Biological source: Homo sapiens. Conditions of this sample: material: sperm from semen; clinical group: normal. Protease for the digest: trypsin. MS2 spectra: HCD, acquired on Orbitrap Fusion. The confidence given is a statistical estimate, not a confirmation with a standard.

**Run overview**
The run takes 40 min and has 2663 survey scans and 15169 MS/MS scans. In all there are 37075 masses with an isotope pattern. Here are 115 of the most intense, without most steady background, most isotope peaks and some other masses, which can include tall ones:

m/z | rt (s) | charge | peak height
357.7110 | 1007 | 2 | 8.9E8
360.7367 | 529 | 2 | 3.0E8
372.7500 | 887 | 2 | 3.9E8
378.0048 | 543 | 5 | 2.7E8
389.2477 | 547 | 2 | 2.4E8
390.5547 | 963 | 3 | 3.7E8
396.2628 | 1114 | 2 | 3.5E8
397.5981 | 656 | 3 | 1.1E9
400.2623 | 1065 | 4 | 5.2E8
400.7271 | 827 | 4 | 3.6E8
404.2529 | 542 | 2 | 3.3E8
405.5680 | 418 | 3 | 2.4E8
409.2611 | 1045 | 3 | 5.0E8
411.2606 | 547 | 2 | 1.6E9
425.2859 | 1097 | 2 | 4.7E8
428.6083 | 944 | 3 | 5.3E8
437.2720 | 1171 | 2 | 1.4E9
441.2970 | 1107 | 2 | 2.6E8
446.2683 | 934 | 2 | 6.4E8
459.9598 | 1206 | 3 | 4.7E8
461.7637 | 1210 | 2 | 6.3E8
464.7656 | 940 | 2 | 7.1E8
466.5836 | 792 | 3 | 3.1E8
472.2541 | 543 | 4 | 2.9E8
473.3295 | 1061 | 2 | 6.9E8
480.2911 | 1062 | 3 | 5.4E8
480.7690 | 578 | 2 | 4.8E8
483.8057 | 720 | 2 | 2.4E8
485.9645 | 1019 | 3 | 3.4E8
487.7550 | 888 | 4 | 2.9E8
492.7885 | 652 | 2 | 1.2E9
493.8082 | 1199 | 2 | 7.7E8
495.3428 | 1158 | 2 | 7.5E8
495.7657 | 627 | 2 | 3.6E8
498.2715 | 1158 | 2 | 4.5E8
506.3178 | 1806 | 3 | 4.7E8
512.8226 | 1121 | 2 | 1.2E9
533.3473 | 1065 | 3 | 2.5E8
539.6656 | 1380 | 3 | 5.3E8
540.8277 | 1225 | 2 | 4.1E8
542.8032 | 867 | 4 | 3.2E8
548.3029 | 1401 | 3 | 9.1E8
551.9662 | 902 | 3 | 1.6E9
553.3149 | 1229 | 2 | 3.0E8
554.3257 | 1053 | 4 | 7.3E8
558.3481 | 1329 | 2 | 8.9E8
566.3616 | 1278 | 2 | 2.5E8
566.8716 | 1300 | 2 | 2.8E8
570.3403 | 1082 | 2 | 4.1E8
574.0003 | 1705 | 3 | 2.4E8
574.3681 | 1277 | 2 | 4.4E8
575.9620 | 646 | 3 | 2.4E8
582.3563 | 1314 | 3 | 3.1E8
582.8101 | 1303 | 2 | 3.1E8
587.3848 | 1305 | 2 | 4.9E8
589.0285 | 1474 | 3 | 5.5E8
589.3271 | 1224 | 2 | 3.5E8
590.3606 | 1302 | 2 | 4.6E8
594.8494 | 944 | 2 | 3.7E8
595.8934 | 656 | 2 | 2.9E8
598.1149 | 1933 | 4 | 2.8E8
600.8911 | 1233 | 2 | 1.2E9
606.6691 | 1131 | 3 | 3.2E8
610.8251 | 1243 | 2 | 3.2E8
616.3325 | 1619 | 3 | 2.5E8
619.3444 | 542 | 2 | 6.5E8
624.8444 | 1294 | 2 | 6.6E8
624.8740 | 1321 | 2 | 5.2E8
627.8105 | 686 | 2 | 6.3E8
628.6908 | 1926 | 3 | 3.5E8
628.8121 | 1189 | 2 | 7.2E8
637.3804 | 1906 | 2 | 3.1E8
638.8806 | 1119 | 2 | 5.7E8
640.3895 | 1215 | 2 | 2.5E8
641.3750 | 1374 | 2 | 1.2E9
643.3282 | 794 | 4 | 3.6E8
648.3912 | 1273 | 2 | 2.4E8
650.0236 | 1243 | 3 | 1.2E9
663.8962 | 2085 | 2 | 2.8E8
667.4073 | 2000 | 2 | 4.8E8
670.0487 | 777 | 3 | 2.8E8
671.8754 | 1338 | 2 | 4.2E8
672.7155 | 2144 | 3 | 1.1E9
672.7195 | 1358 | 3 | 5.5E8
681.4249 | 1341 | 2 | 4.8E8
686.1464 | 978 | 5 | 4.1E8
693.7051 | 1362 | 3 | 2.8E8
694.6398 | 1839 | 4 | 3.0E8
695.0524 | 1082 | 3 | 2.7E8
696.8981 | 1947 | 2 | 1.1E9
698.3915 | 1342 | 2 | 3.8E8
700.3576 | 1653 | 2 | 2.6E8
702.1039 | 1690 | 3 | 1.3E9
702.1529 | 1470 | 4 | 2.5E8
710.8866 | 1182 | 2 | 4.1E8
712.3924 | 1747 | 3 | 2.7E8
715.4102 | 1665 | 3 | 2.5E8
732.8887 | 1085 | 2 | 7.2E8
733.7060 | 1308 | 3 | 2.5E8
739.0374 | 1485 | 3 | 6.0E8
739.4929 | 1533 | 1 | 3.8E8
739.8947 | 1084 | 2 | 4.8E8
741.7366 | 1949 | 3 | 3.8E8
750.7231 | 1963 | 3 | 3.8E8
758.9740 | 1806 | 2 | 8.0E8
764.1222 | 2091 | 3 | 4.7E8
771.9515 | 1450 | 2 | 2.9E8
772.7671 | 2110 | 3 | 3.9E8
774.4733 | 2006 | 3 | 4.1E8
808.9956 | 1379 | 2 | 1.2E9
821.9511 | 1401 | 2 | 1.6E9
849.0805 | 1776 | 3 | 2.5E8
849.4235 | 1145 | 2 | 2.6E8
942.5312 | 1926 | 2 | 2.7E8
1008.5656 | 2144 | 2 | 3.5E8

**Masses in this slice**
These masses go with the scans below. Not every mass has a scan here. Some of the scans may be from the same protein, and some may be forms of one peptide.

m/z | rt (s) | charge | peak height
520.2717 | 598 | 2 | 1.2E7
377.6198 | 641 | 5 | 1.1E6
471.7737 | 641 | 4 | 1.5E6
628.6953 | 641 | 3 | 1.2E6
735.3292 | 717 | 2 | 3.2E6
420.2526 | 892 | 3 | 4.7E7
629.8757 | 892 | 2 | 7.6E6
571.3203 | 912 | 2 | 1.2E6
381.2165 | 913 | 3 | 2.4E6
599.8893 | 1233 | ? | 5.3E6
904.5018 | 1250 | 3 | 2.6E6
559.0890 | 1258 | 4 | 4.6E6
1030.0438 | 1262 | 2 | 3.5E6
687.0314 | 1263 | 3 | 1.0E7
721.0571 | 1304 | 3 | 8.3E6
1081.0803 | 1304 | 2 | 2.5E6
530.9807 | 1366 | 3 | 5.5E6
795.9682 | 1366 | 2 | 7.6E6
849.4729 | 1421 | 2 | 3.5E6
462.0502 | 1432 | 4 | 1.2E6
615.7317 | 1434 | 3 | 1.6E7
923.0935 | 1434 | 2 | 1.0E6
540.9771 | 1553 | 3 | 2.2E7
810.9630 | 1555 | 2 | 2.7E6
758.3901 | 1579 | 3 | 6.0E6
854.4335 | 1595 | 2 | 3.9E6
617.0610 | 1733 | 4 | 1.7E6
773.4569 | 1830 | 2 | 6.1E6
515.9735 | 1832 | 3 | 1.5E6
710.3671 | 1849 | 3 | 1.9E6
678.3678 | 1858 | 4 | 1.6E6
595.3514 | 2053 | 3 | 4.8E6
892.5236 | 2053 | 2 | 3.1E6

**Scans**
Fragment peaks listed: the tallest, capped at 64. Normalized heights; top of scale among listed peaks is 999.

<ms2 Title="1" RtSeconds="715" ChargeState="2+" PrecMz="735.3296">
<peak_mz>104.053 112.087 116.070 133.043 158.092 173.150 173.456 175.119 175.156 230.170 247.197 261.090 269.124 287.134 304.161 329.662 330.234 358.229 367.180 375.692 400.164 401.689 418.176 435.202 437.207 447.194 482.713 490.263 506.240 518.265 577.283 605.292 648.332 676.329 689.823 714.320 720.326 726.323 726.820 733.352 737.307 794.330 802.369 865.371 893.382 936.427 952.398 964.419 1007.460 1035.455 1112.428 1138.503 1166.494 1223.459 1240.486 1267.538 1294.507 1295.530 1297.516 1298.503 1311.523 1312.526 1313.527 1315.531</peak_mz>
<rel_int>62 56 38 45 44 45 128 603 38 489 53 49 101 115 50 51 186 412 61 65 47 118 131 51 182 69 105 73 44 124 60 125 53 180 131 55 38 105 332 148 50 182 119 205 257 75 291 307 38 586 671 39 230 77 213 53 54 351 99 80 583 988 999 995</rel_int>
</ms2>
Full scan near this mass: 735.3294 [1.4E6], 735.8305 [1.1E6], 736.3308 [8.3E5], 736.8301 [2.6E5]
Matched peaks:
1112.43 → y10
175.12 → y1
1035.46 → b8
230.17 → cleaved tag
358.23 → b1
1295.53 → b10
726.82 → p-NH3++
964.42 → b7
952.40 → y9
893.38 → b6
1166.49 → b9
865.37 → y8
330.23 → a1
794.33 → y7
676.33 → b4
733.35 → b5
418.18 → y3-NH3
605.29 → b3
518.27 → b2
287.13 → y2-NH3
726.32 → p-H2O++
936.43 → a7
490.26 → a2
104.05 → immonium M
112.09 → immonium R-NH3
1267.54 → a10
648.33 → a4
435.20 → y3
304.16 → y2
737.31 → y6
261.09 → int(ME)
133.04 → immonium C(cam)
506.24 → y4
158.09 → y1-NH3
1138.50 → a9
1007.46 → a8
Likeliest peptide: [TMT6plex]-QC[Carbamidomethyl]SAGC[Carbamidomethyl]AAMER
Probability correct: 99%

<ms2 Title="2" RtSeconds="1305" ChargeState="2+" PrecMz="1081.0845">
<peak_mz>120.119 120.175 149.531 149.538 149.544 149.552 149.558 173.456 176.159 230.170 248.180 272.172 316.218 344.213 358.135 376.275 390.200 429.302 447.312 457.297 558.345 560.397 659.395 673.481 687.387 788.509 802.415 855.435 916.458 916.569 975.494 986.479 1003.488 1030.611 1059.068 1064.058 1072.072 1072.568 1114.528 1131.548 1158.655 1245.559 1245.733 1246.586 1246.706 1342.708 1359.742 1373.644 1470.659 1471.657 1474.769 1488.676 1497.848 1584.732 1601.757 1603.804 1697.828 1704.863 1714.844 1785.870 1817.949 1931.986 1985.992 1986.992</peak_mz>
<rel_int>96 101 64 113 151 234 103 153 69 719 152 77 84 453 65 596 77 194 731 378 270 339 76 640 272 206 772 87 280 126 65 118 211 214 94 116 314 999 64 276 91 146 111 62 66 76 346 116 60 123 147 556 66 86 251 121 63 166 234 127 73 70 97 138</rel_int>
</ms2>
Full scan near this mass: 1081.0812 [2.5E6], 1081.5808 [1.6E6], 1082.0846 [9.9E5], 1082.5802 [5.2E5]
Matched peaks:
1072.57 → p-NH3++
802.42 → b5
447.31 → y2
230.17 → cleaved tag
673.48 → y4
376.28 → y1
1488.68 → b11
344.21 → b1
457.30 → b2
1359.74 → y10
560.40 → y3
1072.07 → p-H2O++
916.46 → b6
1131.55 → b8
687.39 → b4
558.35 → b3
1601.76 → b12
1714.84 → b13
1030.61 → y7
1003.49 → b7
788.51 → y5
429.30 → a2
1704.86 → y13
1474.77 → y11
1785.87 → b14
916.57 → y6
1471.66 → b11-NH3
1603.80 → y12
1373.64 → b10
1584.73 → b12-NH3
316.22 → a1
659.40 → a4
1342.71 → y10-NH3
1817.95 → y14
358.14 → int(NQD)
975.49 → a7
1114.53 → b8-NH3
1697.83 → b13-NH3
1470.66 → b11-H2O
Likeliest peptide: [TMT6plex]-NLTEDNSQNQDLIAK[TMT6plex]
Probability correct: 99%

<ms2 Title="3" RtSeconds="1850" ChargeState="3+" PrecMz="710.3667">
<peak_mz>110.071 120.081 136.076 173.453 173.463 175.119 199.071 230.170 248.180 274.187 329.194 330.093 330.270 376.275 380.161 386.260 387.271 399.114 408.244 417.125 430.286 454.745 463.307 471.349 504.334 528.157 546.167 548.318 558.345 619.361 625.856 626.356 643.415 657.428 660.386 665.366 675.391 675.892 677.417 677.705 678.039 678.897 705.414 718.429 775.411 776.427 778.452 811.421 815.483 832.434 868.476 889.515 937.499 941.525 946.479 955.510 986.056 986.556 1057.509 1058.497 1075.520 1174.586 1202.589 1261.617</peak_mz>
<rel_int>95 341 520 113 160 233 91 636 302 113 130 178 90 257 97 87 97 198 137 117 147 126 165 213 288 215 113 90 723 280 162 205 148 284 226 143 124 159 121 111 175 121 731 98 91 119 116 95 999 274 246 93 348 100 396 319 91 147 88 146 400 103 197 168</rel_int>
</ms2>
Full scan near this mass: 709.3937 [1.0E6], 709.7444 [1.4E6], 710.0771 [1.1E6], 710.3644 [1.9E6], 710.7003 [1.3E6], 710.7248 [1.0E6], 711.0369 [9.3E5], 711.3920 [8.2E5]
Matched peaks:
705.41 → b4
558.35 → b3
230.17 → cleaved tag
136.08 → immonium Y
1075.52 → y9
946.48 → y8
937.50 → b6-H2O
120.08 → immonium F
955.51 → b6
832.43 → y7
868.48 → b5
175.12 → y1
660.39 → y5
1261.62 → y11
430.29 → b2
1058.50 → y9-NH3
677.42 → a4
274.19 → y2
1174.59 → y10
387.27 → y3
775.41 → y6
1057.51 → y9-H2O
Likeliest peptide: [TMT6plex]-SLQFYSVENGDC[Carbamidomethyl]LLVR
Probability correct: 99%

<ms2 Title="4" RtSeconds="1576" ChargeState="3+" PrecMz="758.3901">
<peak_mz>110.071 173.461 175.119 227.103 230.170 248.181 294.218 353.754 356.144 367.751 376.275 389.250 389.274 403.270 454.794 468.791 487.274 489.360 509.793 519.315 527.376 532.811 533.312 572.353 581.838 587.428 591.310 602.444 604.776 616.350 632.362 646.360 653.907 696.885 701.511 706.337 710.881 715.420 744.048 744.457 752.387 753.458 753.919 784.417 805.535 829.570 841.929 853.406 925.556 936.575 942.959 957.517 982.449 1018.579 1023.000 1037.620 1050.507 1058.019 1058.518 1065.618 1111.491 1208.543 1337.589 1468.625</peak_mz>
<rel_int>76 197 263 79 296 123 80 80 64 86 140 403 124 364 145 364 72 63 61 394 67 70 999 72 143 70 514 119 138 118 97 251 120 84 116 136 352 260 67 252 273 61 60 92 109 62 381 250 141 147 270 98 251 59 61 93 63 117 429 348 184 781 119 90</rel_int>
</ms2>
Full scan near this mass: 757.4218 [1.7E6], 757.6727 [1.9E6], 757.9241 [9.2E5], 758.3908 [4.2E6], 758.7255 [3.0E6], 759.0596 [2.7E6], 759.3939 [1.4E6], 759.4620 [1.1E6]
Matched peaks:
533.31 → b5++
1208.54 → y10
591.31 → y5
389.25 → y3
841.93 → b10++
468.79 → b4++
403.27 → b3++
710.88 → b8++
1065.62 → b5
230.17 → cleaved tag
752.39 → p-H2O+++
942.96 → b12++
175.12 → y1
646.36 → b7++
982.45 → y8
853.41 → y7
1111.49 → y9
936.58 → b4
581.84 → b6++
604.78 → y10++
706.34 → y6
1337.59 → y11
805.54 → b3
1037.62 → a5
784.42 → b9++
1468.63 → y12
367.75 → b2++
294.22 → b1++
227.10 → int(EP)
587.43 → b1
356.14 → int(EPE)
Likeliest peptide: [TMT6plex]-K[TMT6plex]FAMEPEEFDSDTLR
Probability correct: 99%

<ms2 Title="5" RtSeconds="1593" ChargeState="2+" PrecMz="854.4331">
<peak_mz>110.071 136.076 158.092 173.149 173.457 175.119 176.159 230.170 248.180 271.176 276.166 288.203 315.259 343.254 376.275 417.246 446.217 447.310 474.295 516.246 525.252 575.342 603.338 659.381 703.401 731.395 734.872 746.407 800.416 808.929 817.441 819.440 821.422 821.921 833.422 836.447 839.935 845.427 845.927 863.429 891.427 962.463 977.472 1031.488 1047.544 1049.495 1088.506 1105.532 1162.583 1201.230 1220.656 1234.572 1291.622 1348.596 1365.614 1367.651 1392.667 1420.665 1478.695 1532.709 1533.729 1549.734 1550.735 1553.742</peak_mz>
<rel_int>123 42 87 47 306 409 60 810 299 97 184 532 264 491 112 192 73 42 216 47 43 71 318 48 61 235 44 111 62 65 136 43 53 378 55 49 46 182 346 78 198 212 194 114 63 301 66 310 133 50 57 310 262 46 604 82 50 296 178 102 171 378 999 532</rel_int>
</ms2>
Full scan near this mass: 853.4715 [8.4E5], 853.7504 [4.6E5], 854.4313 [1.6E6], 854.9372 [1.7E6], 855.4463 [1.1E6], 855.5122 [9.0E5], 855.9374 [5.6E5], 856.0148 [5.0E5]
Matched peaks:
230.17 → cleaved tag
1365.61 → y11
288.20 → y2
343.25 → b1
175.12 → y1
845.93 → p-NH3++
603.34 → b3
1105.53 → y9
1234.57 → y10
1049.50 → b7
1420.67 → b10
315.26 → a1
1291.62 → b9
731.40 → b4
474.30 → b2
962.46 → b6
891.43 → b5
977.47 → y8
417.25 → y3
845.43 → p-H2O++
817.44 → y7
1162.58 → b8
1031.49 → b7-H2O
746.41 → y6
271.18 → y2-NH3
158.09 → y1-NH3
863.43 → a5
575.34 → a3
1088.51 → y9-NH3
800.42 → y7-NH3
703.40 → a4
1392.67 → a10
1348.60 → y11-NH3
Likeliest peptide: [TMT6plex]-LMEQC[Carbamidomethyl]ASLEELR
Probability correct: 99%

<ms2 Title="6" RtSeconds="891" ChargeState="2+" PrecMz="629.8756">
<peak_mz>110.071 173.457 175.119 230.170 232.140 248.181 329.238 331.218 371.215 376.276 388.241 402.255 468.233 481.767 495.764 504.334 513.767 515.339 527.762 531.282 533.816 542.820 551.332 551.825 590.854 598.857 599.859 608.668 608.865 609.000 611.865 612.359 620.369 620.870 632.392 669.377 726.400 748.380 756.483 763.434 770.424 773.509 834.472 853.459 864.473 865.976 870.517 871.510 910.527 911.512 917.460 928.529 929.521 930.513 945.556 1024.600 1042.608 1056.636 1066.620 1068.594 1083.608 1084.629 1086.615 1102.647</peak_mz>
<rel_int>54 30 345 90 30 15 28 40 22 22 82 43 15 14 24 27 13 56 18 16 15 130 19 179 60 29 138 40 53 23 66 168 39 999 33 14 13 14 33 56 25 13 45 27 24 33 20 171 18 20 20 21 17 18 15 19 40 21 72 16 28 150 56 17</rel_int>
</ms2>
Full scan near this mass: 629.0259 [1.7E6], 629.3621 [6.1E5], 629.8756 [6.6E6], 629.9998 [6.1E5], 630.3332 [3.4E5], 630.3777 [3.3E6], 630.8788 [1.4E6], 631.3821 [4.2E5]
Matched peaks:
620.87 → p-H2O++
175.12 → y1
871.51 → b6
1084.63 → b8
542.82 → b8++
230.17 → cleaved tag
388.24 → y3
1066.62 → b8-H2O
515.34 → b3
402.26 → b2
331.22 → b1
756.48 → b5
371.22 → y3-NH3
928.53 → b7
1056.64 → a8
911.51 → b7-NH3
910.53 → b7-H2O
533.82 → b8-H2O++
726.40 → y6-H2O
Likeliest peptide: [TMT6plex]-TALLQDGRR
Probability correct: 98%

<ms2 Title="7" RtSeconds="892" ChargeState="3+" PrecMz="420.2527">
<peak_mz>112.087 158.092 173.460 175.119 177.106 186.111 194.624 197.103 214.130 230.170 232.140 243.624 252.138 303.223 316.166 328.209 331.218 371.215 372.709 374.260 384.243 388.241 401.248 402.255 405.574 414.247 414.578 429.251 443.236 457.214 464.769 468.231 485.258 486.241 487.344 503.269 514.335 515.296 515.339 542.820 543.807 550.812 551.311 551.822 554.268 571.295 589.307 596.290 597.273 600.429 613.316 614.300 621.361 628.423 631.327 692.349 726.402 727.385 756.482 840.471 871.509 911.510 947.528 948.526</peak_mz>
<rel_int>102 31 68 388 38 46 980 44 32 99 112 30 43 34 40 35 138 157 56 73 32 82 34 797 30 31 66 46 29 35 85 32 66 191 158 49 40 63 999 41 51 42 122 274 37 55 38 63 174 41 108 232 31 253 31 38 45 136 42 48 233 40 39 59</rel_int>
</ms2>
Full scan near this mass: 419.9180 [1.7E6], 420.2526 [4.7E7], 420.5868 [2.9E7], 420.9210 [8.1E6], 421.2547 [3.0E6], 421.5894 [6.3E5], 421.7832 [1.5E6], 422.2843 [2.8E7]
The same neutral mass as scan 6, at another charge and at about the same time. Shared peaks include that scan's b1, b2, b3, b5, b6, b8++, y1 and y3.
Matched peaks:
515.34 → b3
194.62 → y3++
402.26 → b2
175.12 → y1
628.42 → b4
871.51 → b6
614.30 → y5-NH3
486.24 → y4-NH3
487.34 → a3
371.22 → y3-NH3
331.22 → b1
727.39 → y6-NH3
613.32 → y5-H2O
112.09 → immonium R-NH3
230.17 → cleaved tag
464.77 → y8++
388.24 → y3
374.26 → a2
485.26 → y4-H2O
414.58 → p-NH3+++
372.71 → y6++
503.27 → y4
840.47 → y7-NH3
186.11 → y3-NH3++
429.25 → y7++
726.40 → y6-H2O
252.14 → y4++
756.48 → b5
542.82 → b8++
600.43 → a4
316.17 → y5++
911.51 → b7-NH3
457.21 → int(QDGR)
303.22 → a1
384.24 → b2-H2O
214.13 → int(GR)
414.25 → p-H2O+++
631.33 → y5
158.09 → y1-NH3
243.62 → y4-NH3++
Likeliest peptide: [TMT6plex]-TALLQDGRR
Probability correct: 99%

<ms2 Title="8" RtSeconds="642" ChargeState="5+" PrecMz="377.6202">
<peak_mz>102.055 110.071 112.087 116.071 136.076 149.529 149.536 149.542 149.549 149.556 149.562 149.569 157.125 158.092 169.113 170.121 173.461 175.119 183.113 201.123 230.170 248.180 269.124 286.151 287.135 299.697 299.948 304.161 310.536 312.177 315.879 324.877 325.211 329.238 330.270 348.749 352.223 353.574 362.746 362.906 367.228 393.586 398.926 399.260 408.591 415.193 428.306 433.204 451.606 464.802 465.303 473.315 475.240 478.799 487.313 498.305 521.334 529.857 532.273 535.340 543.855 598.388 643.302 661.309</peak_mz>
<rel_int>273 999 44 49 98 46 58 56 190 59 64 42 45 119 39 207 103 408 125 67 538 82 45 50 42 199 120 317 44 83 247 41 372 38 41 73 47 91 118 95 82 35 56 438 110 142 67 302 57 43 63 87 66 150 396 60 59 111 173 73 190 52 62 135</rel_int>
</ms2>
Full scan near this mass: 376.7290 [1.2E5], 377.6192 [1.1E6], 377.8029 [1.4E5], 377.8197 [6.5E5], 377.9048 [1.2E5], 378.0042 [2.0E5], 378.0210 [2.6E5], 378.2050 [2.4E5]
Matched peaks:
110.07 → immonium H
230.17 → cleaved tag
175.12 → y1
487.31 → b4++
325.21 → b4+++
304.16 → y2
433.20 → y3
102.06 → immonium E
543.86 → b5++
532.27 → y4
478.80 → b4-NH3++
415.19 → y3-H2O
661.31 → y5
158.09 → y1-NH3
408.59 → b6+++
362.91 → b5+++
535.34 → b5-NH3++
643.30 → y5-H2O
451.61 → b7+++
286.15 → y2-H2O
112.09 → immonium R-NH3
287.14 → y2-NH3
Likeliest peptide: [TMT6plex]-RK[TMT6plex]TELHEVEER
Probability correct: 99%

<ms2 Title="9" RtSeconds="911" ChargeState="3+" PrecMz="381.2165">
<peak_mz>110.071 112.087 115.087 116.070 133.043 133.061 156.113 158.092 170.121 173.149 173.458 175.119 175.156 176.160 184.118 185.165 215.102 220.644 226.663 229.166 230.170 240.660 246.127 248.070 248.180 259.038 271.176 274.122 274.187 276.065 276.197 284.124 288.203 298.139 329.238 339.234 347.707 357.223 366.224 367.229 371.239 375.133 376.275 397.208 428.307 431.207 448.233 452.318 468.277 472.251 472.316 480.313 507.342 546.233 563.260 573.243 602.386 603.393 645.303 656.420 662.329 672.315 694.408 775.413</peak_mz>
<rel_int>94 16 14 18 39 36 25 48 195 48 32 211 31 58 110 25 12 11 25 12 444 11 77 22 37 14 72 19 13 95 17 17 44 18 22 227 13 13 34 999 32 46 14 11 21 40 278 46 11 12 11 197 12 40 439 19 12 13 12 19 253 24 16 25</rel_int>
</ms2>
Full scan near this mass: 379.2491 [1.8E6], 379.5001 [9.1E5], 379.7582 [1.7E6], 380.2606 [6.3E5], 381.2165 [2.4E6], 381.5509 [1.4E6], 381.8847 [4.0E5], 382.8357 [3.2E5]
Matched peaks:
367.23 → b1
230.17 → cleaved tag
563.26 → y4
448.23 → y3
662.33 → y5
339.23 → a1
175.12 → y1
480.31 → b2
184.12 → b1++
276.07 → int(DC[Carbamidomethyl])
110.07 → immonium H
246.13 → int(C[Carbamidomethyl]I-CO)
271.18 → y2-NH3
158.09 → y1-NH3
452.32 → a2
375.13 → int(VDC[Carbamidomethyl])
288.20 → y2
431.21 → y3-NH3
546.23 → y4-NH3
133.04 → immonium C(cam)
775.41 → y6
248.07 → int(DC[Carbamidomethyl]-CO)
274.12 → int(C[Carbamidomethyl]I)
694.41 → b4
112.09 → immonium R-NH3
347.71 → b4++
645.30 → y5-NH3
215.10 → int(VD)
240.66 → b2++
Likeliest peptide: [TMT6plex]-HIVDC[Carbamidomethyl]IR
Probability correct: 99%

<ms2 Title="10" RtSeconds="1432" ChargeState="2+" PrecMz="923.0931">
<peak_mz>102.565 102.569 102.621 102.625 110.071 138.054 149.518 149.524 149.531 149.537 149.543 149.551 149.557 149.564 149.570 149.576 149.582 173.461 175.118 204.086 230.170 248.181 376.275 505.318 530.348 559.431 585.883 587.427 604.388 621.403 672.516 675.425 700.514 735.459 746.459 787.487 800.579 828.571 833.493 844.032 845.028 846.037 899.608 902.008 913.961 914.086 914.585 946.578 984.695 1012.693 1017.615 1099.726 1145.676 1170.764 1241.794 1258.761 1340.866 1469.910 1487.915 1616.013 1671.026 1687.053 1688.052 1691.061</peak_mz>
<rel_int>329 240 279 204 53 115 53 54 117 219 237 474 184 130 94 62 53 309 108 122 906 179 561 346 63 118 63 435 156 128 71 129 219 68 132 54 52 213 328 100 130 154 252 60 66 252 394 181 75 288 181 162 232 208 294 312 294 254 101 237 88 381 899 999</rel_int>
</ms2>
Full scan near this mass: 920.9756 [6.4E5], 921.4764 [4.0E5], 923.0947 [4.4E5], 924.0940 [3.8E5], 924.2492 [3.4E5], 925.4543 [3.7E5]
Matched peaks:
230.17 → cleaved tag
376.28 → y1
587.43 → b1
914.59 → p-NH3++
505.32 → y2
833.49 → y6
1258.76 → y10
1241.79 → b8
1340.87 → b9
1012.69 → b5
1469.91 → b10
899.61 → b4
914.09 → p-H2O++
1145.68 → y9
700.51 → b2
828.57 → b3
1170.76 → b7
946.58 → y7
1017.62 → y8
1099.73 → b6
604.39 → y3
746.46 → y5
675.43 → y4
621.40 → b8++
559.43 → a1
984.70 → a5
672.52 → a2
735.46 → b10++
585.88 → b7++
800.58 → a3
Likeliest peptide: [TMT6plex]-K[TMT6plex]LQALSAAVEK[TMT6plex]
Probability correct: 99%

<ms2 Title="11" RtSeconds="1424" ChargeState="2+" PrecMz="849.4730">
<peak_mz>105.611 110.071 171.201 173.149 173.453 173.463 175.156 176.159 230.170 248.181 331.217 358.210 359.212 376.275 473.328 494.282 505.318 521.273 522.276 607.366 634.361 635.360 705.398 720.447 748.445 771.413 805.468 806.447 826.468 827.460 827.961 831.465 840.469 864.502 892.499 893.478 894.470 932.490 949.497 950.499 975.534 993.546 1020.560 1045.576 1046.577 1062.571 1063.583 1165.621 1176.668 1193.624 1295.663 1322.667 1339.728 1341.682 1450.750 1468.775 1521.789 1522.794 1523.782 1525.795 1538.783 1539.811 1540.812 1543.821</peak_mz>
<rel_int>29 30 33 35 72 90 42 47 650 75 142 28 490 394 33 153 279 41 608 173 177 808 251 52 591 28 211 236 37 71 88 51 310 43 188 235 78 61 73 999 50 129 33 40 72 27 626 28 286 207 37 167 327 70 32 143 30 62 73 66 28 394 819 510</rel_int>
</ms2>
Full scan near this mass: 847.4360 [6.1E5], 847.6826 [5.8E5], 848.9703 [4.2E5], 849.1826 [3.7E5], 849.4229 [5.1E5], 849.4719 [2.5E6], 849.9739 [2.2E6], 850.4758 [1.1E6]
Matched peaks:
950.50 → y7
635.36 → b3
230.17 → cleaved tag
1063.58 → y8
522.28 → b2
748.45 → b4
359.21 → b1
376.28 → y1
1339.73 → y10
840.47 → p-H2O++
1176.67 → y9
505.32 → y2
705.40 → y4
806.45 → y5
893.48 → y6
805.47 → b5
1193.62 → b9
892.50 → b6
634.36 → y3
607.37 → a3
1322.67 → b10
494.28 → a2
331.22 → a1
993.55 → b7
1046.58 → b8-H2O
932.49 → y7-H2O
720.45 → a4
975.53 → b7-H2O
864.50 → a6
1045.58 → y8-H2O
Likeliest peptide: [TMT6plex]-EYLLGSTAEEK[TMT6plex]
Probability correct: 99%

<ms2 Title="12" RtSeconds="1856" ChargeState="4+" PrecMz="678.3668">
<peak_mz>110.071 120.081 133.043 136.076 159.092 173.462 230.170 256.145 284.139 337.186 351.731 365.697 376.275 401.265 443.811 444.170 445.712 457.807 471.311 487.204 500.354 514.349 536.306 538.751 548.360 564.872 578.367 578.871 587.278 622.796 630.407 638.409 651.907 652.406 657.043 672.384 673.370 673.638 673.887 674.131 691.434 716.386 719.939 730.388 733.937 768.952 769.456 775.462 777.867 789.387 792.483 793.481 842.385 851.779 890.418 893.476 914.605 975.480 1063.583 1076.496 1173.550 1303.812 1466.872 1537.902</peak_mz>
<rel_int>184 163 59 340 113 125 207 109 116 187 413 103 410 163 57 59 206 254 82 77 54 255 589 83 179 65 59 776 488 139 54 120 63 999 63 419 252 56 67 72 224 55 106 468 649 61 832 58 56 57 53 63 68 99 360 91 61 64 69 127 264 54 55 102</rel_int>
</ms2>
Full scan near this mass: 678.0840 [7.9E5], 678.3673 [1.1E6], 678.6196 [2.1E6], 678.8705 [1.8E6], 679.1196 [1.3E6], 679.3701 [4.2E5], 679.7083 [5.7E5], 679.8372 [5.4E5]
Matched peaks:
652.41 → b7++
769.46 → b9++
578.87 → b6++
733.94 → b8++
536.31 → y2
587.28 → y7++
730.39 → y4
351.73 → b2++
376.28 → y1
890.42 → y5
136.08 → immonium Y
1173.55 → y7
514.35 → b5++
457.81 → b4++
673.37 → y3
230.17 → cleaved tag
445.71 → y5++
337.19 → y3++
110.07 → immonium H
401.27 → b3++
120.08 → immonium F
622.80 → y8++
1076.50 → y6
284.14 → int(PW)
159.09 → immonium W
256.15 → int(PW-CO)
365.70 → y4++
1537.90 → b9
538.75 → y6++
842.39 → y11++
914.61 → b4
444.17 → int(PWC[Carbamidomethyl])
133.04 → immonium C(cam)
777.87 → y10++
1466.87 → b8
1303.81 → b7
Likeliest peptide: [TMT6plex]-K[TMT6plex]DVLIEFYAPWC[Carbamidomethyl]GHC[Carbamidomethyl]K[TMT6plex]
Probability correct: 99%

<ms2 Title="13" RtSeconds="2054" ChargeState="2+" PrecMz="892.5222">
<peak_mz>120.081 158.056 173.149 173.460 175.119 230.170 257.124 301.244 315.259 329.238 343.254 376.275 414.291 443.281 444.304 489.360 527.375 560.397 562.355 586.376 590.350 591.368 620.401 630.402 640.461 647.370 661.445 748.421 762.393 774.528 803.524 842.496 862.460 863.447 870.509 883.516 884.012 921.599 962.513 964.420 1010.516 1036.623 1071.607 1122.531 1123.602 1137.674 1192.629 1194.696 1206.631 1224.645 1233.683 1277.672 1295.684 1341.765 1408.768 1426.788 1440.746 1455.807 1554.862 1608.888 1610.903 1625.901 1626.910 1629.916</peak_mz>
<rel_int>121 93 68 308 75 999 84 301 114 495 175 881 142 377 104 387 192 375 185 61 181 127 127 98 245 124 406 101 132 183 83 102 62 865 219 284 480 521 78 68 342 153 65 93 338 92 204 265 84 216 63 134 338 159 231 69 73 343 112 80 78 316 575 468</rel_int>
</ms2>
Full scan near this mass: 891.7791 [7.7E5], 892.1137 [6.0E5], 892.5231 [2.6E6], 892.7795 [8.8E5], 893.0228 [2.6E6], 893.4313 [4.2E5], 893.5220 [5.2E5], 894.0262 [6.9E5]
Matched peaks:
230.17 → cleaved tag
376.28 → y1
863.45 → b6
921.60 → y6
329.24 → b1
884.01 → p-NH3++
661.45 → y4
489.36 → y2
443.28 → b2
560.40 → y3
1455.81 → y11
1010.52 → b7
1123.60 → b8
1295.68 → b10
301.24 → a1
883.52 → p-H2O++
1194.70 → y9
1408.77 → b11
1224.65 → b9
562.36 → a3
774.53 → y5
590.35 → b3
1341.77 → y10
1036.62 → y7
1277.67 → b10-H2O
647.37 → b4
120.08 → immonium F
748.42 → b5
1137.67 → y8
1206.63 → b9-H2O
Likeliest peptide: [TMT6plex]-VNFGTDFLTAIK[TMT6plex]
Probability correct: 99%

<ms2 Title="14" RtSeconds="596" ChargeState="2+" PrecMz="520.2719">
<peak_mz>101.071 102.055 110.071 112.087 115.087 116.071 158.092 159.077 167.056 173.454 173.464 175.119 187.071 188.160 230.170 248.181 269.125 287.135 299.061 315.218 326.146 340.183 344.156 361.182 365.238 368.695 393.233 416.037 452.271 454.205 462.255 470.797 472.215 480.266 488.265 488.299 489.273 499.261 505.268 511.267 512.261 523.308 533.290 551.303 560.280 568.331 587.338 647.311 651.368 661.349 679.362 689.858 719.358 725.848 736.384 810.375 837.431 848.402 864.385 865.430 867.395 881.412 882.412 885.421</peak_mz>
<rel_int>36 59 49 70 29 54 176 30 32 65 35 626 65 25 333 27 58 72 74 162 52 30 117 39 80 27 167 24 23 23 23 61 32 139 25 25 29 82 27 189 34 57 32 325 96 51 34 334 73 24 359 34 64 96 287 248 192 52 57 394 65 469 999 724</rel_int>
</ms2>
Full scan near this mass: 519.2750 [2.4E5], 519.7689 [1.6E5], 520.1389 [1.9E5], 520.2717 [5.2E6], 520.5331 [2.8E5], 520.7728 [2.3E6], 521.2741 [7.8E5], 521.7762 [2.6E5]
Matched peaks:
175.12 → y1
865.43 → b6
679.36 → b4
647.31 → y6
230.17 → cleaved tag
551.30 → b3
736.38 → b5
837.43 → a6
511.27 → p-H2O++
158.09 → y1-NH3
393.23 → b1
480.27 → b2
344.16 → y3-NH3
560.28 → y5
365.24 → a1
651.37 → a4
287.14 → y2-NH3
112.09 → immonium R-NH3
187.07 → int(GE)
719.36 → b5-NH3
102.06 → immonium E
523.31 → a3
848.40 → b6-NH3
361.18 → y3
101.07 → immonium Q
472.22 → y4-NH3
533.29 → b3-H2O
159.08 → int(SA)
661.35 → b4-H2O
452.27 → a2
462.26 → b2-H2O
Likeliest peptide: [TMT6plex]-YSAQGER
Probability correct: 99%

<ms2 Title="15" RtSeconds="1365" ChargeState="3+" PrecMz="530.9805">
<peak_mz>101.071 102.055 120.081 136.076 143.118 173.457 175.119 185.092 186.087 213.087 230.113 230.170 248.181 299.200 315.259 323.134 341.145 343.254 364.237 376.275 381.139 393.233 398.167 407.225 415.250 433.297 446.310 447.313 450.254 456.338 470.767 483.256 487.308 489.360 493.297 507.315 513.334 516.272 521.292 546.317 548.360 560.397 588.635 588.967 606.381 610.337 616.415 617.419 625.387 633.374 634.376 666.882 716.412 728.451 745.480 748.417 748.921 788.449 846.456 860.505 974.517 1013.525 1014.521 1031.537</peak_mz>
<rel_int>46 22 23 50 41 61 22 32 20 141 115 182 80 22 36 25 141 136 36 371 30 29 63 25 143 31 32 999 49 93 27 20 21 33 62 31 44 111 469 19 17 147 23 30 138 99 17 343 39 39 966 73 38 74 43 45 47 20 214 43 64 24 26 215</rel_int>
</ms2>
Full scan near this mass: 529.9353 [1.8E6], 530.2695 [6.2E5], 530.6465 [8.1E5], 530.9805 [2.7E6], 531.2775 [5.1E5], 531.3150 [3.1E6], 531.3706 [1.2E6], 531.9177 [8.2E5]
Matched peaks:
447.31 → y2
634.38 → b4
521.29 → b3
376.28 → y1
617.42 → y4
1031.54 → b8
846.46 → b6
230.17 → cleaved tag
560.40 → y3
341.15 → int(PDQ)
213.09 → int(PD)
606.38 → a4
728.45 → y5-NH3
974.52 → b7
398.17 → int(PDQG)
493.30 → a3
136.08 → immonium Y
450.25 → b2
101.07 → immonium Q
745.48 → y5
860.51 → y6
185.09 → int(PD-CO)
393.23 → b1
470.77 → y7-NH3++
1014.52 → b8-H2O 13C
1013.53 → b8-H2O
186.09 → int(QG)
Likeliest peptide: [TMT6plex]-YGALPDQGIAK[TMT6plex]
Probability correct: 99%

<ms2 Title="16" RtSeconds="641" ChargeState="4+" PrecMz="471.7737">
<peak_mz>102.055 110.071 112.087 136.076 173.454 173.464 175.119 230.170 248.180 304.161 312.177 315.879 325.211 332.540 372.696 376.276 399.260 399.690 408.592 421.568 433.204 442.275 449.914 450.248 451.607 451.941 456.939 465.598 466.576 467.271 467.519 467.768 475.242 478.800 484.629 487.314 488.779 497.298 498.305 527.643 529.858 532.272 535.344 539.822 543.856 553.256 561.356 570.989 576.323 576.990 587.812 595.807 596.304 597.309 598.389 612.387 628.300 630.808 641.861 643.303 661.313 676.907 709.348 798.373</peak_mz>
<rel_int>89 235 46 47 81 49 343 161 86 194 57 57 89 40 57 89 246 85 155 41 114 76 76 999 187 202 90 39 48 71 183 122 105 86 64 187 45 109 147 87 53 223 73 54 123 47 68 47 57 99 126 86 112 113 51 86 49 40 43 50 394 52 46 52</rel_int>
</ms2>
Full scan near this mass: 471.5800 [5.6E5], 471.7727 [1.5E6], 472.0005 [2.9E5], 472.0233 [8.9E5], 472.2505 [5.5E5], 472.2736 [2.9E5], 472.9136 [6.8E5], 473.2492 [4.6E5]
The same neutral mass as scan 8, in a different charge state and at about the same time. Recurring here: scan 8's b5++, b6+++, b7+++, y1, y2, y3, y4 and y5.
Matched peaks:
661.31 → y5
175.12 → y1
110.07 → immonium H
532.27 → y4
451.94 → b7+++ 13C
304.16 → y2
487.31 → b4++
451.61 → b7+++
467.52 → p-NH3++++
230.17 → cleaved tag
408.59 → b6+++
543.86 → b5++
467.77 → p-NH3++++ 13C
433.20 → y3
102.06 → immonium E
325.21 → b4+++
527.64 → b9+++
612.39 → b6++
478.80 → b4-NH3++
399.69 → y6++
535.34 → b5-NH3++
467.27 → p-H2O++++
484.63 → b8+++
676.91 → b7++
798.37 → y6
643.30 → y5-H2O
112.09 → immonium R-NH3
Likeliest peptide: [TMT6plex]-RK[TMT6plex]TELHEVEER
Probability correct: 99%

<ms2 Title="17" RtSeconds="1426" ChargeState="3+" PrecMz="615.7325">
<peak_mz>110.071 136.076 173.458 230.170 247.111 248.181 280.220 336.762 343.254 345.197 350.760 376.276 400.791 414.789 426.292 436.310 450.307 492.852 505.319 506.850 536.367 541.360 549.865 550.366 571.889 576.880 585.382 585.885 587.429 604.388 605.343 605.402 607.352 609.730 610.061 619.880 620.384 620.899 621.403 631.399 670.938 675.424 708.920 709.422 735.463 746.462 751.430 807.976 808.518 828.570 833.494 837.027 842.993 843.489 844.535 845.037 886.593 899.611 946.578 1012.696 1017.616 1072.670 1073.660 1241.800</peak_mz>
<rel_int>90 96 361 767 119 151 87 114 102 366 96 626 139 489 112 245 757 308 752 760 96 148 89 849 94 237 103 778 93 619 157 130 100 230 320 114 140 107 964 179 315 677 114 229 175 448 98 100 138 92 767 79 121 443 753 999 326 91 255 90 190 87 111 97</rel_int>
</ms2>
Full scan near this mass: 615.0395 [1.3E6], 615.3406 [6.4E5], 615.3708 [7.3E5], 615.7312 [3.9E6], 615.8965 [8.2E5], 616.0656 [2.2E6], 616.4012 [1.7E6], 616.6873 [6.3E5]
The same neutral mass as scan 10, in a different charge state and at about the same time. Recurring here: that scan's y1, y2, y3, y4, y5, y6, y7 and y8.
Matched peaks:
621.40 → b8++
550.37 → b6++
585.89 → b7++
230.17 → cleaved tag
833.49 → y6
506.85 → b5++
450.31 → b4++
505.32 → y2
675.42 → y4
376.28 → y1
604.39 → y3
414.79 → b3++
746.46 → y5
610.06 → p-NH3+++
670.94 → b9++
946.58 → y7
576.88 → b7-H2O++
609.73 → p-H2O+++
1017.62 → y8
735.46 → b10++
541.36 → b6-H2O++
1241.80 → b8
350.76 → b2++
587.43 → b1
828.57 → b3
899.61 → b4
1012.70 → b5
Likeliest peptide: [TMT6plex]-K[TMT6plex]LQALSAAVEK[TMT6plex]
Probability correct: 99%

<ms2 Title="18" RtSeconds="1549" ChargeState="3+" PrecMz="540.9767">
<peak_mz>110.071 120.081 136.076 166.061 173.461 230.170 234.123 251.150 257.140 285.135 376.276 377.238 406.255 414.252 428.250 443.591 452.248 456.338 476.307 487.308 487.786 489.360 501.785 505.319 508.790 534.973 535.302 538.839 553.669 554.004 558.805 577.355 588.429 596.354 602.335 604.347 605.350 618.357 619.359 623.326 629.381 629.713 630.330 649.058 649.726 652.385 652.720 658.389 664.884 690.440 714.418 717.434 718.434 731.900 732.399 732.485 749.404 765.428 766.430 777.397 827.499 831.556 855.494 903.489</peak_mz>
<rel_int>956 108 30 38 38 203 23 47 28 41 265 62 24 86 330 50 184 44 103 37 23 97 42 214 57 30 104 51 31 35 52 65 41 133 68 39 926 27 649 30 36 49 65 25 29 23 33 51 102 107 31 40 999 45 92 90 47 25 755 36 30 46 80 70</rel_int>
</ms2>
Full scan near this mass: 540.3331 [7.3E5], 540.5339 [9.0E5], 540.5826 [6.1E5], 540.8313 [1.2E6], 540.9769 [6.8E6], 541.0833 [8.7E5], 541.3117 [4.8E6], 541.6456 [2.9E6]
Matched peaks:
718.43 → b4
110.07 → immonium H
605.35 → b3
766.43 → y4
619.36 → y3
428.25 → b5++
376.28 → y1
505.32 → y2
230.17 → cleaved tag
452.25 → y5++
120.08 → immonium F
690.44 → a4
535.30 → p-NH3+++
476.31 → b2
855.49 → b5
903.49 → y5
602.34 → y3-NH3
577.36 → a3
377.24 → b1
508.79 → y6++
558.81 → b7++
251.15 → int(IH)
749.40 → y4-NH3
501.79 → b6++
285.14 → int(HF)
487.31 → y2-H2O
534.97 → p-H2O+++
827.50 → a5
623.33 → b8++
257.14 → int(HF-CO)
Likeliest peptide: [TMT6plex]-FVEIHFNEK[TMT6plex]
Probability correct: 99%

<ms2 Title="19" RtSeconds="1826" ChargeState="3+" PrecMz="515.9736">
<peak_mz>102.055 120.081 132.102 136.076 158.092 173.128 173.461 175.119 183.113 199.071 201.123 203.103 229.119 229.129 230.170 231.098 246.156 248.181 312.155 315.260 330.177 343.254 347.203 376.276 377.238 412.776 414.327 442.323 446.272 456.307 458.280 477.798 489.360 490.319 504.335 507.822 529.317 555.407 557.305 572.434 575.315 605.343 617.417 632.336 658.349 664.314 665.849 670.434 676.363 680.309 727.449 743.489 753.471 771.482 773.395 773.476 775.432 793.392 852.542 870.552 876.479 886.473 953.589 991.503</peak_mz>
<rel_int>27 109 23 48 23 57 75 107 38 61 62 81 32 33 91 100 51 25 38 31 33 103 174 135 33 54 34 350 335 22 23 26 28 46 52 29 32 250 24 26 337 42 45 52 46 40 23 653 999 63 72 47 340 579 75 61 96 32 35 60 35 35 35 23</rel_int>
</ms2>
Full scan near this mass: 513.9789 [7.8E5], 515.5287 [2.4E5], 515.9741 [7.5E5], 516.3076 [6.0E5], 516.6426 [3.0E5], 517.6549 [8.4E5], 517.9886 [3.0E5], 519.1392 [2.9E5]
Matched peaks:
676.36 → y6
670.43 → b4
771.48 → b5
442.32 → b2
753.47 → b5-H2O
575.32 → y5
446.27 → y4
555.41 → b3
347.20 → y3
175.12 → y1
343.25 → b1
231.10 → int(TE)
775.43 → y7
230.17 → cleaved tag
203.10 → int(TE-CO)
201.12 → int(TV)
870.55 → b6
173.13 → int(TV-CO)
246.16 → y2
743.49 → a5
658.35 → y6-H2O
183.11 → int(TV-H2O)
852.54 → b6-H2O
876.48 → y8
953.59 → b7-H2O
414.33 → a2
229.13 → y2-NH3
330.18 → y3-NH3
229.12 → int(ID)
315.26 → a1
102.06 → immonium E
557.31 → y5-H2O
158.09 → y1-NH3
991.50 → y9
Likeliest peptide: [TMT6plex]-LVIDTVTEVTAR
Probability correct: 99%

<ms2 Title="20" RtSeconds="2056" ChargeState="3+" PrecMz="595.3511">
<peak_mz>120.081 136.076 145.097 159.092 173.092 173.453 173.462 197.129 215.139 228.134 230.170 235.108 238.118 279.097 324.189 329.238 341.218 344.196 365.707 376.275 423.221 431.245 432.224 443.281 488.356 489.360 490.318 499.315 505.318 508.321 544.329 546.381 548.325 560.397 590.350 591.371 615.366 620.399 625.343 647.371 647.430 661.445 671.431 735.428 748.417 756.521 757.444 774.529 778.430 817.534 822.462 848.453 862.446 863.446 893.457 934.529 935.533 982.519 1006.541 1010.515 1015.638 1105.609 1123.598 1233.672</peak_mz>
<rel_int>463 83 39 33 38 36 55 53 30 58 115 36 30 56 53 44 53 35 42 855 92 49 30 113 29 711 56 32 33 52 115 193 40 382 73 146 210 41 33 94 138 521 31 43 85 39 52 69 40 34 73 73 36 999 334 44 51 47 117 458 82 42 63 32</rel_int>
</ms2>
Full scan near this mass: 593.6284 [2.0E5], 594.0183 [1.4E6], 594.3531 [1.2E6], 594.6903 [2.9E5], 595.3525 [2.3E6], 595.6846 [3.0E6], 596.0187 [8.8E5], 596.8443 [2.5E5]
The same neutral mass as scan 13, at another charge and at about the same time. The peaks in common include that scan's b6, b7, b8, y1, y2, y3, y4 and y5.
Matched peaks:
863.45 → b6
376.28 → y1
489.36 → y2
661.45 → y4
120.08 → immonium F
1010.52 → b7
560.40 → y3
230.17 → cleaved tag
443.28 → b2
647.37 → b4
748.42 → b5
590.35 → b3
774.53 → y5
1123.60 → b8
197.13 → int(LT-H2O)
982.52 → a7
329.24 → b1
145.10 → int(TA-CO)
756.52 → y5-H2O
173.09 → int(TA)
215.14 → int(LT)
Likeliest peptide: [TMT6plex]-VNFGTDFLTAIK[TMT6plex]
Probability correct: 99%

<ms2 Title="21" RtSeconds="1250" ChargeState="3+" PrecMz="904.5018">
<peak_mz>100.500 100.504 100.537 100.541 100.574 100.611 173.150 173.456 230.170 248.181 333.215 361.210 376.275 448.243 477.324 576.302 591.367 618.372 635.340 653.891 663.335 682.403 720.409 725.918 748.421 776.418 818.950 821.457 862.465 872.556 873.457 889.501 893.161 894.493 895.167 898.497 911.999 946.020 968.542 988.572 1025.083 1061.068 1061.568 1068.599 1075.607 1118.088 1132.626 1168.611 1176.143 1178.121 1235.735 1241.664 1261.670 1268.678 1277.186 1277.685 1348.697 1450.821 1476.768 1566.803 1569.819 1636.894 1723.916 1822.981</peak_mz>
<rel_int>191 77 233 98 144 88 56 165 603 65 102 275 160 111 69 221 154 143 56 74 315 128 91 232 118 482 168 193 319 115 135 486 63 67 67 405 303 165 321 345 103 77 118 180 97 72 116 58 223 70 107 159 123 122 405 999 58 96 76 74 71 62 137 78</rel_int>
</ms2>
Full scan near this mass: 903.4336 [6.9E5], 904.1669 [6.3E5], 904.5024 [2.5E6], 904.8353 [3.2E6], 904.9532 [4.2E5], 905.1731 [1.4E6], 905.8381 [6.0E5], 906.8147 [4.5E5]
Matched peaks:
230.17 → cleaved tag
889.50 → b6
776.42 → b5
898.50 → p-H2O+++
988.57 → b7
968.54 → y15++
862.47 → y13++
663.34 → b4
912.00 → y14++
361.21 → b1
725.92 → y10++
1176.14 → y19++
576.30 → b3
821.46 → y5
1068.60 → y17++
818.95 → y12++
946.02 → b15++
376.28 → y1
591.37 → y3
618.37 → y7++
1723.92 → y13
682.40 → y9++
1261.67 → b10
748.42 → a5
1061.57 → b17++ 13C
1132.63 → b9
448.24 → b2
1235.74 → y7
1025.08 → y16++
333.22 → a1
1075.61 → b8
1450.82 → y10
720.41 → y4
1822.98 → y14
1061.07 → b17++
1476.77 → b13
653.89 → y8++
1118.09 → b18++
477.32 → y2
1636.89 → y12
1348.70 → b11
1168.61 → b19++
635.34 → a4
Likeliest peptide: [TMT6plex]-MSQSIIVSGESGAGK[TMT6plex]TENTK[TMT6plex]
Probability correct: 99%

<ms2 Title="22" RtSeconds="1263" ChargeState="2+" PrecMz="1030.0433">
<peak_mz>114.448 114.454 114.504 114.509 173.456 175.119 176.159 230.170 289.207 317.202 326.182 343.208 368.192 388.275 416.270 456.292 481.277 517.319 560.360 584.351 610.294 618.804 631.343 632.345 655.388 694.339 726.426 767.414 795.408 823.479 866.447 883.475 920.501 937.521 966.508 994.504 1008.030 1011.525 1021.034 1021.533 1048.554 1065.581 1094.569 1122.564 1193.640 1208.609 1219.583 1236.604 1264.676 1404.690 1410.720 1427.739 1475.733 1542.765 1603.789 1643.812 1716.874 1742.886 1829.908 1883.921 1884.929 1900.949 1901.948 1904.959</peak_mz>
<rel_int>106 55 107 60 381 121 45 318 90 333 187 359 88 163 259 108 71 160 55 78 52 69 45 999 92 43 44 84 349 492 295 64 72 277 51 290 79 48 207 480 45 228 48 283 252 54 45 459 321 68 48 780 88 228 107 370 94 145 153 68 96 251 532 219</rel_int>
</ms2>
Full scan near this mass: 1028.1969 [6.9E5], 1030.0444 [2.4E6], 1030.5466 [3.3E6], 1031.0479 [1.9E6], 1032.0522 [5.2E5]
Matched peaks:
632.35 → b4
1427.74 → y13
823.48 → y8
1021.53 → p-NH3++
1236.60 → b9
1643.81 → y15
343.21 → y3
795.41 → b5
317.20 → b1
1264.68 → y12
230.17 → cleaved tag
866.45 → b6
994.50 → b7
1122.56 → b8
937.52 → y9
416.27 → b2
1193.64 → y11
1542.77 → y14
1065.58 → y10
1021.03 → p-H2O++
326.18 → y3-NH3
388.28 → a2
517.32 → b3
1742.89 → y16
175.12 → y1
456.29 → y4
1603.79 → b13
1716.87 → b14
655.39 → y6
289.21 → a1
1475.73 → b12
368.19 → int(PAAQ)
767.41 → a5
584.35 → y5
920.50 → y9-NH3
481.28 → int(PAAQI)
1404.69 → b11
1208.61 → a9
966.51 → a7
1410.72 → y13-NH3
1094.57 → a8
1048.55 → y10-NH3
1219.58 → b9-NH3
726.43 → y7
Likeliest peptide: [TMT6plex]-SVTDYAQQNPAAQIPAR
Probability correct: 99%

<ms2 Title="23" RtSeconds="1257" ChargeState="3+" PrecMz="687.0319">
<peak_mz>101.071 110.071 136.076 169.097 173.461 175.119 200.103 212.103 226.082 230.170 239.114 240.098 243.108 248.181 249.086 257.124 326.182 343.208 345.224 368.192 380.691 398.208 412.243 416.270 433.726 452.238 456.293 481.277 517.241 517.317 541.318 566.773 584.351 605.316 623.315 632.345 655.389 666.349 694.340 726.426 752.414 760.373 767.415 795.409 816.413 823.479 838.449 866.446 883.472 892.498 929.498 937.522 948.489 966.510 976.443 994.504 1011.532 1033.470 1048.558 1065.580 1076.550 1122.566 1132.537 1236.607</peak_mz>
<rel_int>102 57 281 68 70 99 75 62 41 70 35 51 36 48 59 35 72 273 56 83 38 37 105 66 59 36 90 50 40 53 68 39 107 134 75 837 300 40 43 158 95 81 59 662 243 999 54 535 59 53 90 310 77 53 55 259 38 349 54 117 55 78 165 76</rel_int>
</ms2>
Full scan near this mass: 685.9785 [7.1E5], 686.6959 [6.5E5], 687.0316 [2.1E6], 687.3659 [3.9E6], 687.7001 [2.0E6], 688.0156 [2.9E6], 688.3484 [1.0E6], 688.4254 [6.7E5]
Same neutral mass as scan 22, in a different charge state and at about the same time. The peaks in common include scan 22's y3, y4, y5, y6, y7, y8, y9 and y10.
Matched peaks:
823.48 → y8
632.35 → b4
795.41 → b5
866.45 → b6
937.52 → y9
655.39 → y6
136.08 → immonium Y
343.21 → y3
994.50 → b7
726.43 → y7
1065.58 → y10
584.35 → y5
412.24 → y8++
101.07 → immonium Q
175.12 → y1
456.29 → y4
368.19 → int(PAAQ)
1122.57 → b8
1236.61 → b9
200.10 → int(AQ)
326.18 → y3-NH3
230.17 → cleaved tag
169.10 → int(PA)
416.27 → b2
212.10 → int(NP)
767.42 → a5
838.45 → a6
1048.56 → y10-NH3
517.32 → b3
966.51 → a7
481.28 → int(PAAQI)
243.11 → int(QN)
257.12 → int(QQ)
Likeliest peptide: [TMT6plex]-SVTDYAQQNPAAQIPAR
Probability correct: 99%

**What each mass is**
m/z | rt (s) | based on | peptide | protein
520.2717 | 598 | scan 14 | [TMT6plex]-YSAQGER | EEF1E1
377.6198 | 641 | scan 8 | [TMT6plex]-RK[TMT6plex]TELHEVEER | GAS8
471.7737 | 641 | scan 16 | [TMT6plex]-RK[TMT6plex]TELHEVEER | GAS8
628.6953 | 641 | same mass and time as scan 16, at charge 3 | [TMT6plex]-RK[TMT6plex]TELHEVEER | GAS8
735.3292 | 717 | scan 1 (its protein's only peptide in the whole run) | [TMT6plex]-QC[Carbamidomethyl]SAGC[Carbamidomethyl]AAMER | LY6K (rests on one peptide)
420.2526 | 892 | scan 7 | [TMT6plex]-TALLQDGRR | DPCD
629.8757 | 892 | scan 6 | [TMT6plex]-TALLQDGRR | DPCD
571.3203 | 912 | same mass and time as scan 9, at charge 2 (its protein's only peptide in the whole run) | [TMT6plex]-HIVDC[Carbamidomethyl]IR | COG1 (rests on one peptide)
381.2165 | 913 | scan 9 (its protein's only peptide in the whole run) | [TMT6plex]-HIVDC[Carbamidomethyl]IR | COG1 (rests on one peptide)
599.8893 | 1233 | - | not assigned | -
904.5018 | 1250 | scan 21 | [TMT6plex]-MSQSIIVSGESGAGK[TMT6plex]TENTK[TMT6plex] | MYO6
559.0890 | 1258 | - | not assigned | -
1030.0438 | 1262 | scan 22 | [TMT6plex]-SVTDYAQQNPAAQIPAR | a variant or close relative of MYO6
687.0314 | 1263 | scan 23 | [TMT6plex]-SVTDYAQQNPAAQIPAR | a variant or close relative of MYO6
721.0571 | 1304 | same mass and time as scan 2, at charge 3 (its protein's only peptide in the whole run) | [TMT6plex]-NLTEDNSQNQDLIAK[TMT6plex] | ATXN10 (rests on one peptide)
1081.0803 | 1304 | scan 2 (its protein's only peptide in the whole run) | [TMT6plex]-NLTEDNSQNQDLIAK[TMT6plex] | ATXN10 (rests on one peptide)
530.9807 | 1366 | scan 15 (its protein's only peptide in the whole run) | [TMT6plex]-YGALPDQGIAK[TMT6plex] | IGBP1 (rests on one peptide)
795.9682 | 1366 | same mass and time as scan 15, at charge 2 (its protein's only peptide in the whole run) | [TMT6plex]-YGALPDQGIAK[TMT6plex] | IGBP1 (rests on one peptide)
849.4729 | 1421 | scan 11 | [TMT6plex]-EYLLGSTAEEK[TMT6plex] | EEF1E1
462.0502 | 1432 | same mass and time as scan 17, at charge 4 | [TMT6plex]-K[TMT6plex]LQALSAAVEK[TMT6plex] | GAS8
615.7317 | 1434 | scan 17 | [TMT6plex]-K[TMT6plex]LQALSAAVEK[TMT6plex] | GAS8
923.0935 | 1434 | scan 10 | [TMT6plex]-K[TMT6plex]LQALSAAVEK[TMT6plex] | GAS8
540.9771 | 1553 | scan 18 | [TMT6plex]-FVEIHFNEK[TMT6plex] | MYO6
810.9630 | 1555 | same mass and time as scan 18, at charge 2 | [TMT6plex]-FVEIHFNEK[TMT6plex] | MYO6
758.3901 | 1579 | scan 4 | [TMT6plex]-K[TMT6plex]FAMEPEEFDSDTLR | PDIA4
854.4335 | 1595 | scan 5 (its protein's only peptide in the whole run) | [TMT6plex]-LMEQC[Carbamidomethyl]ASLEELR | SELENOO (rests on one peptide)
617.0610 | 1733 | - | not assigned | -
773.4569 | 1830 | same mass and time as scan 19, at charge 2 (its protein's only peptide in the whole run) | [TMT6plex]-LVIDTVTEVTAR | CBY2 (rests on one peptide)
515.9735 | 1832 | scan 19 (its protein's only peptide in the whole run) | [TMT6plex]-LVIDTVTEVTAR | CBY2 (rests on one peptide)
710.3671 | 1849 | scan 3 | [TMT6plex]-SLQFYSVENGDC[Carbamidomethyl]LLVR | TBCE
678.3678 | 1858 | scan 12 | [TMT6plex]-K[TMT6plex]DVLIEFYAPWC[Carbamidomethyl]GHC[Carbamidomethyl]K[TMT6plex] | PDIA4 (or a close relative)
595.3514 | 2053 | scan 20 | [TMT6plex]-VNFGTDFLTAIK[TMT6plex] | TBCE
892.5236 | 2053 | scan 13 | [TMT6plex]-VNFGTDFLTAIK[TMT6plex] | TBCE

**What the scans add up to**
- Scans 3, 13 and 20: 2 peptides of Tubulin-specific chaperone E (TBCE, Q15813). These scans cover residues 75-86 and 511-526 of its 527 residues.
- Scans 4 and 12: 2 peptides of Protein disulfide-isomerase A4 (PDIA4, P13667). These scans cover residues 485-499 and 544-559 of its 645 residues. 1 of the peptides could also come from a close relative.
- Scans 8, 10, 16 and 17: 2 peptides of Dynein regulatory complex subunit 4 (GAS8, O95995). These scans cover residues 204-214 and 370-380 of its 478 residues.
- Scans 11 and 14: 2 peptides of Eukaryotic translation elongation factor 1 epsilon-1 (EEF1E1, O43324). These scans cover residues 22-28 and 58-68 of its 174 residues.
- Scans 18, 21, 22 and 23: 3 peptides of Unconventional myosin-VI (MYO6, Q9UM54) or of its close relatives.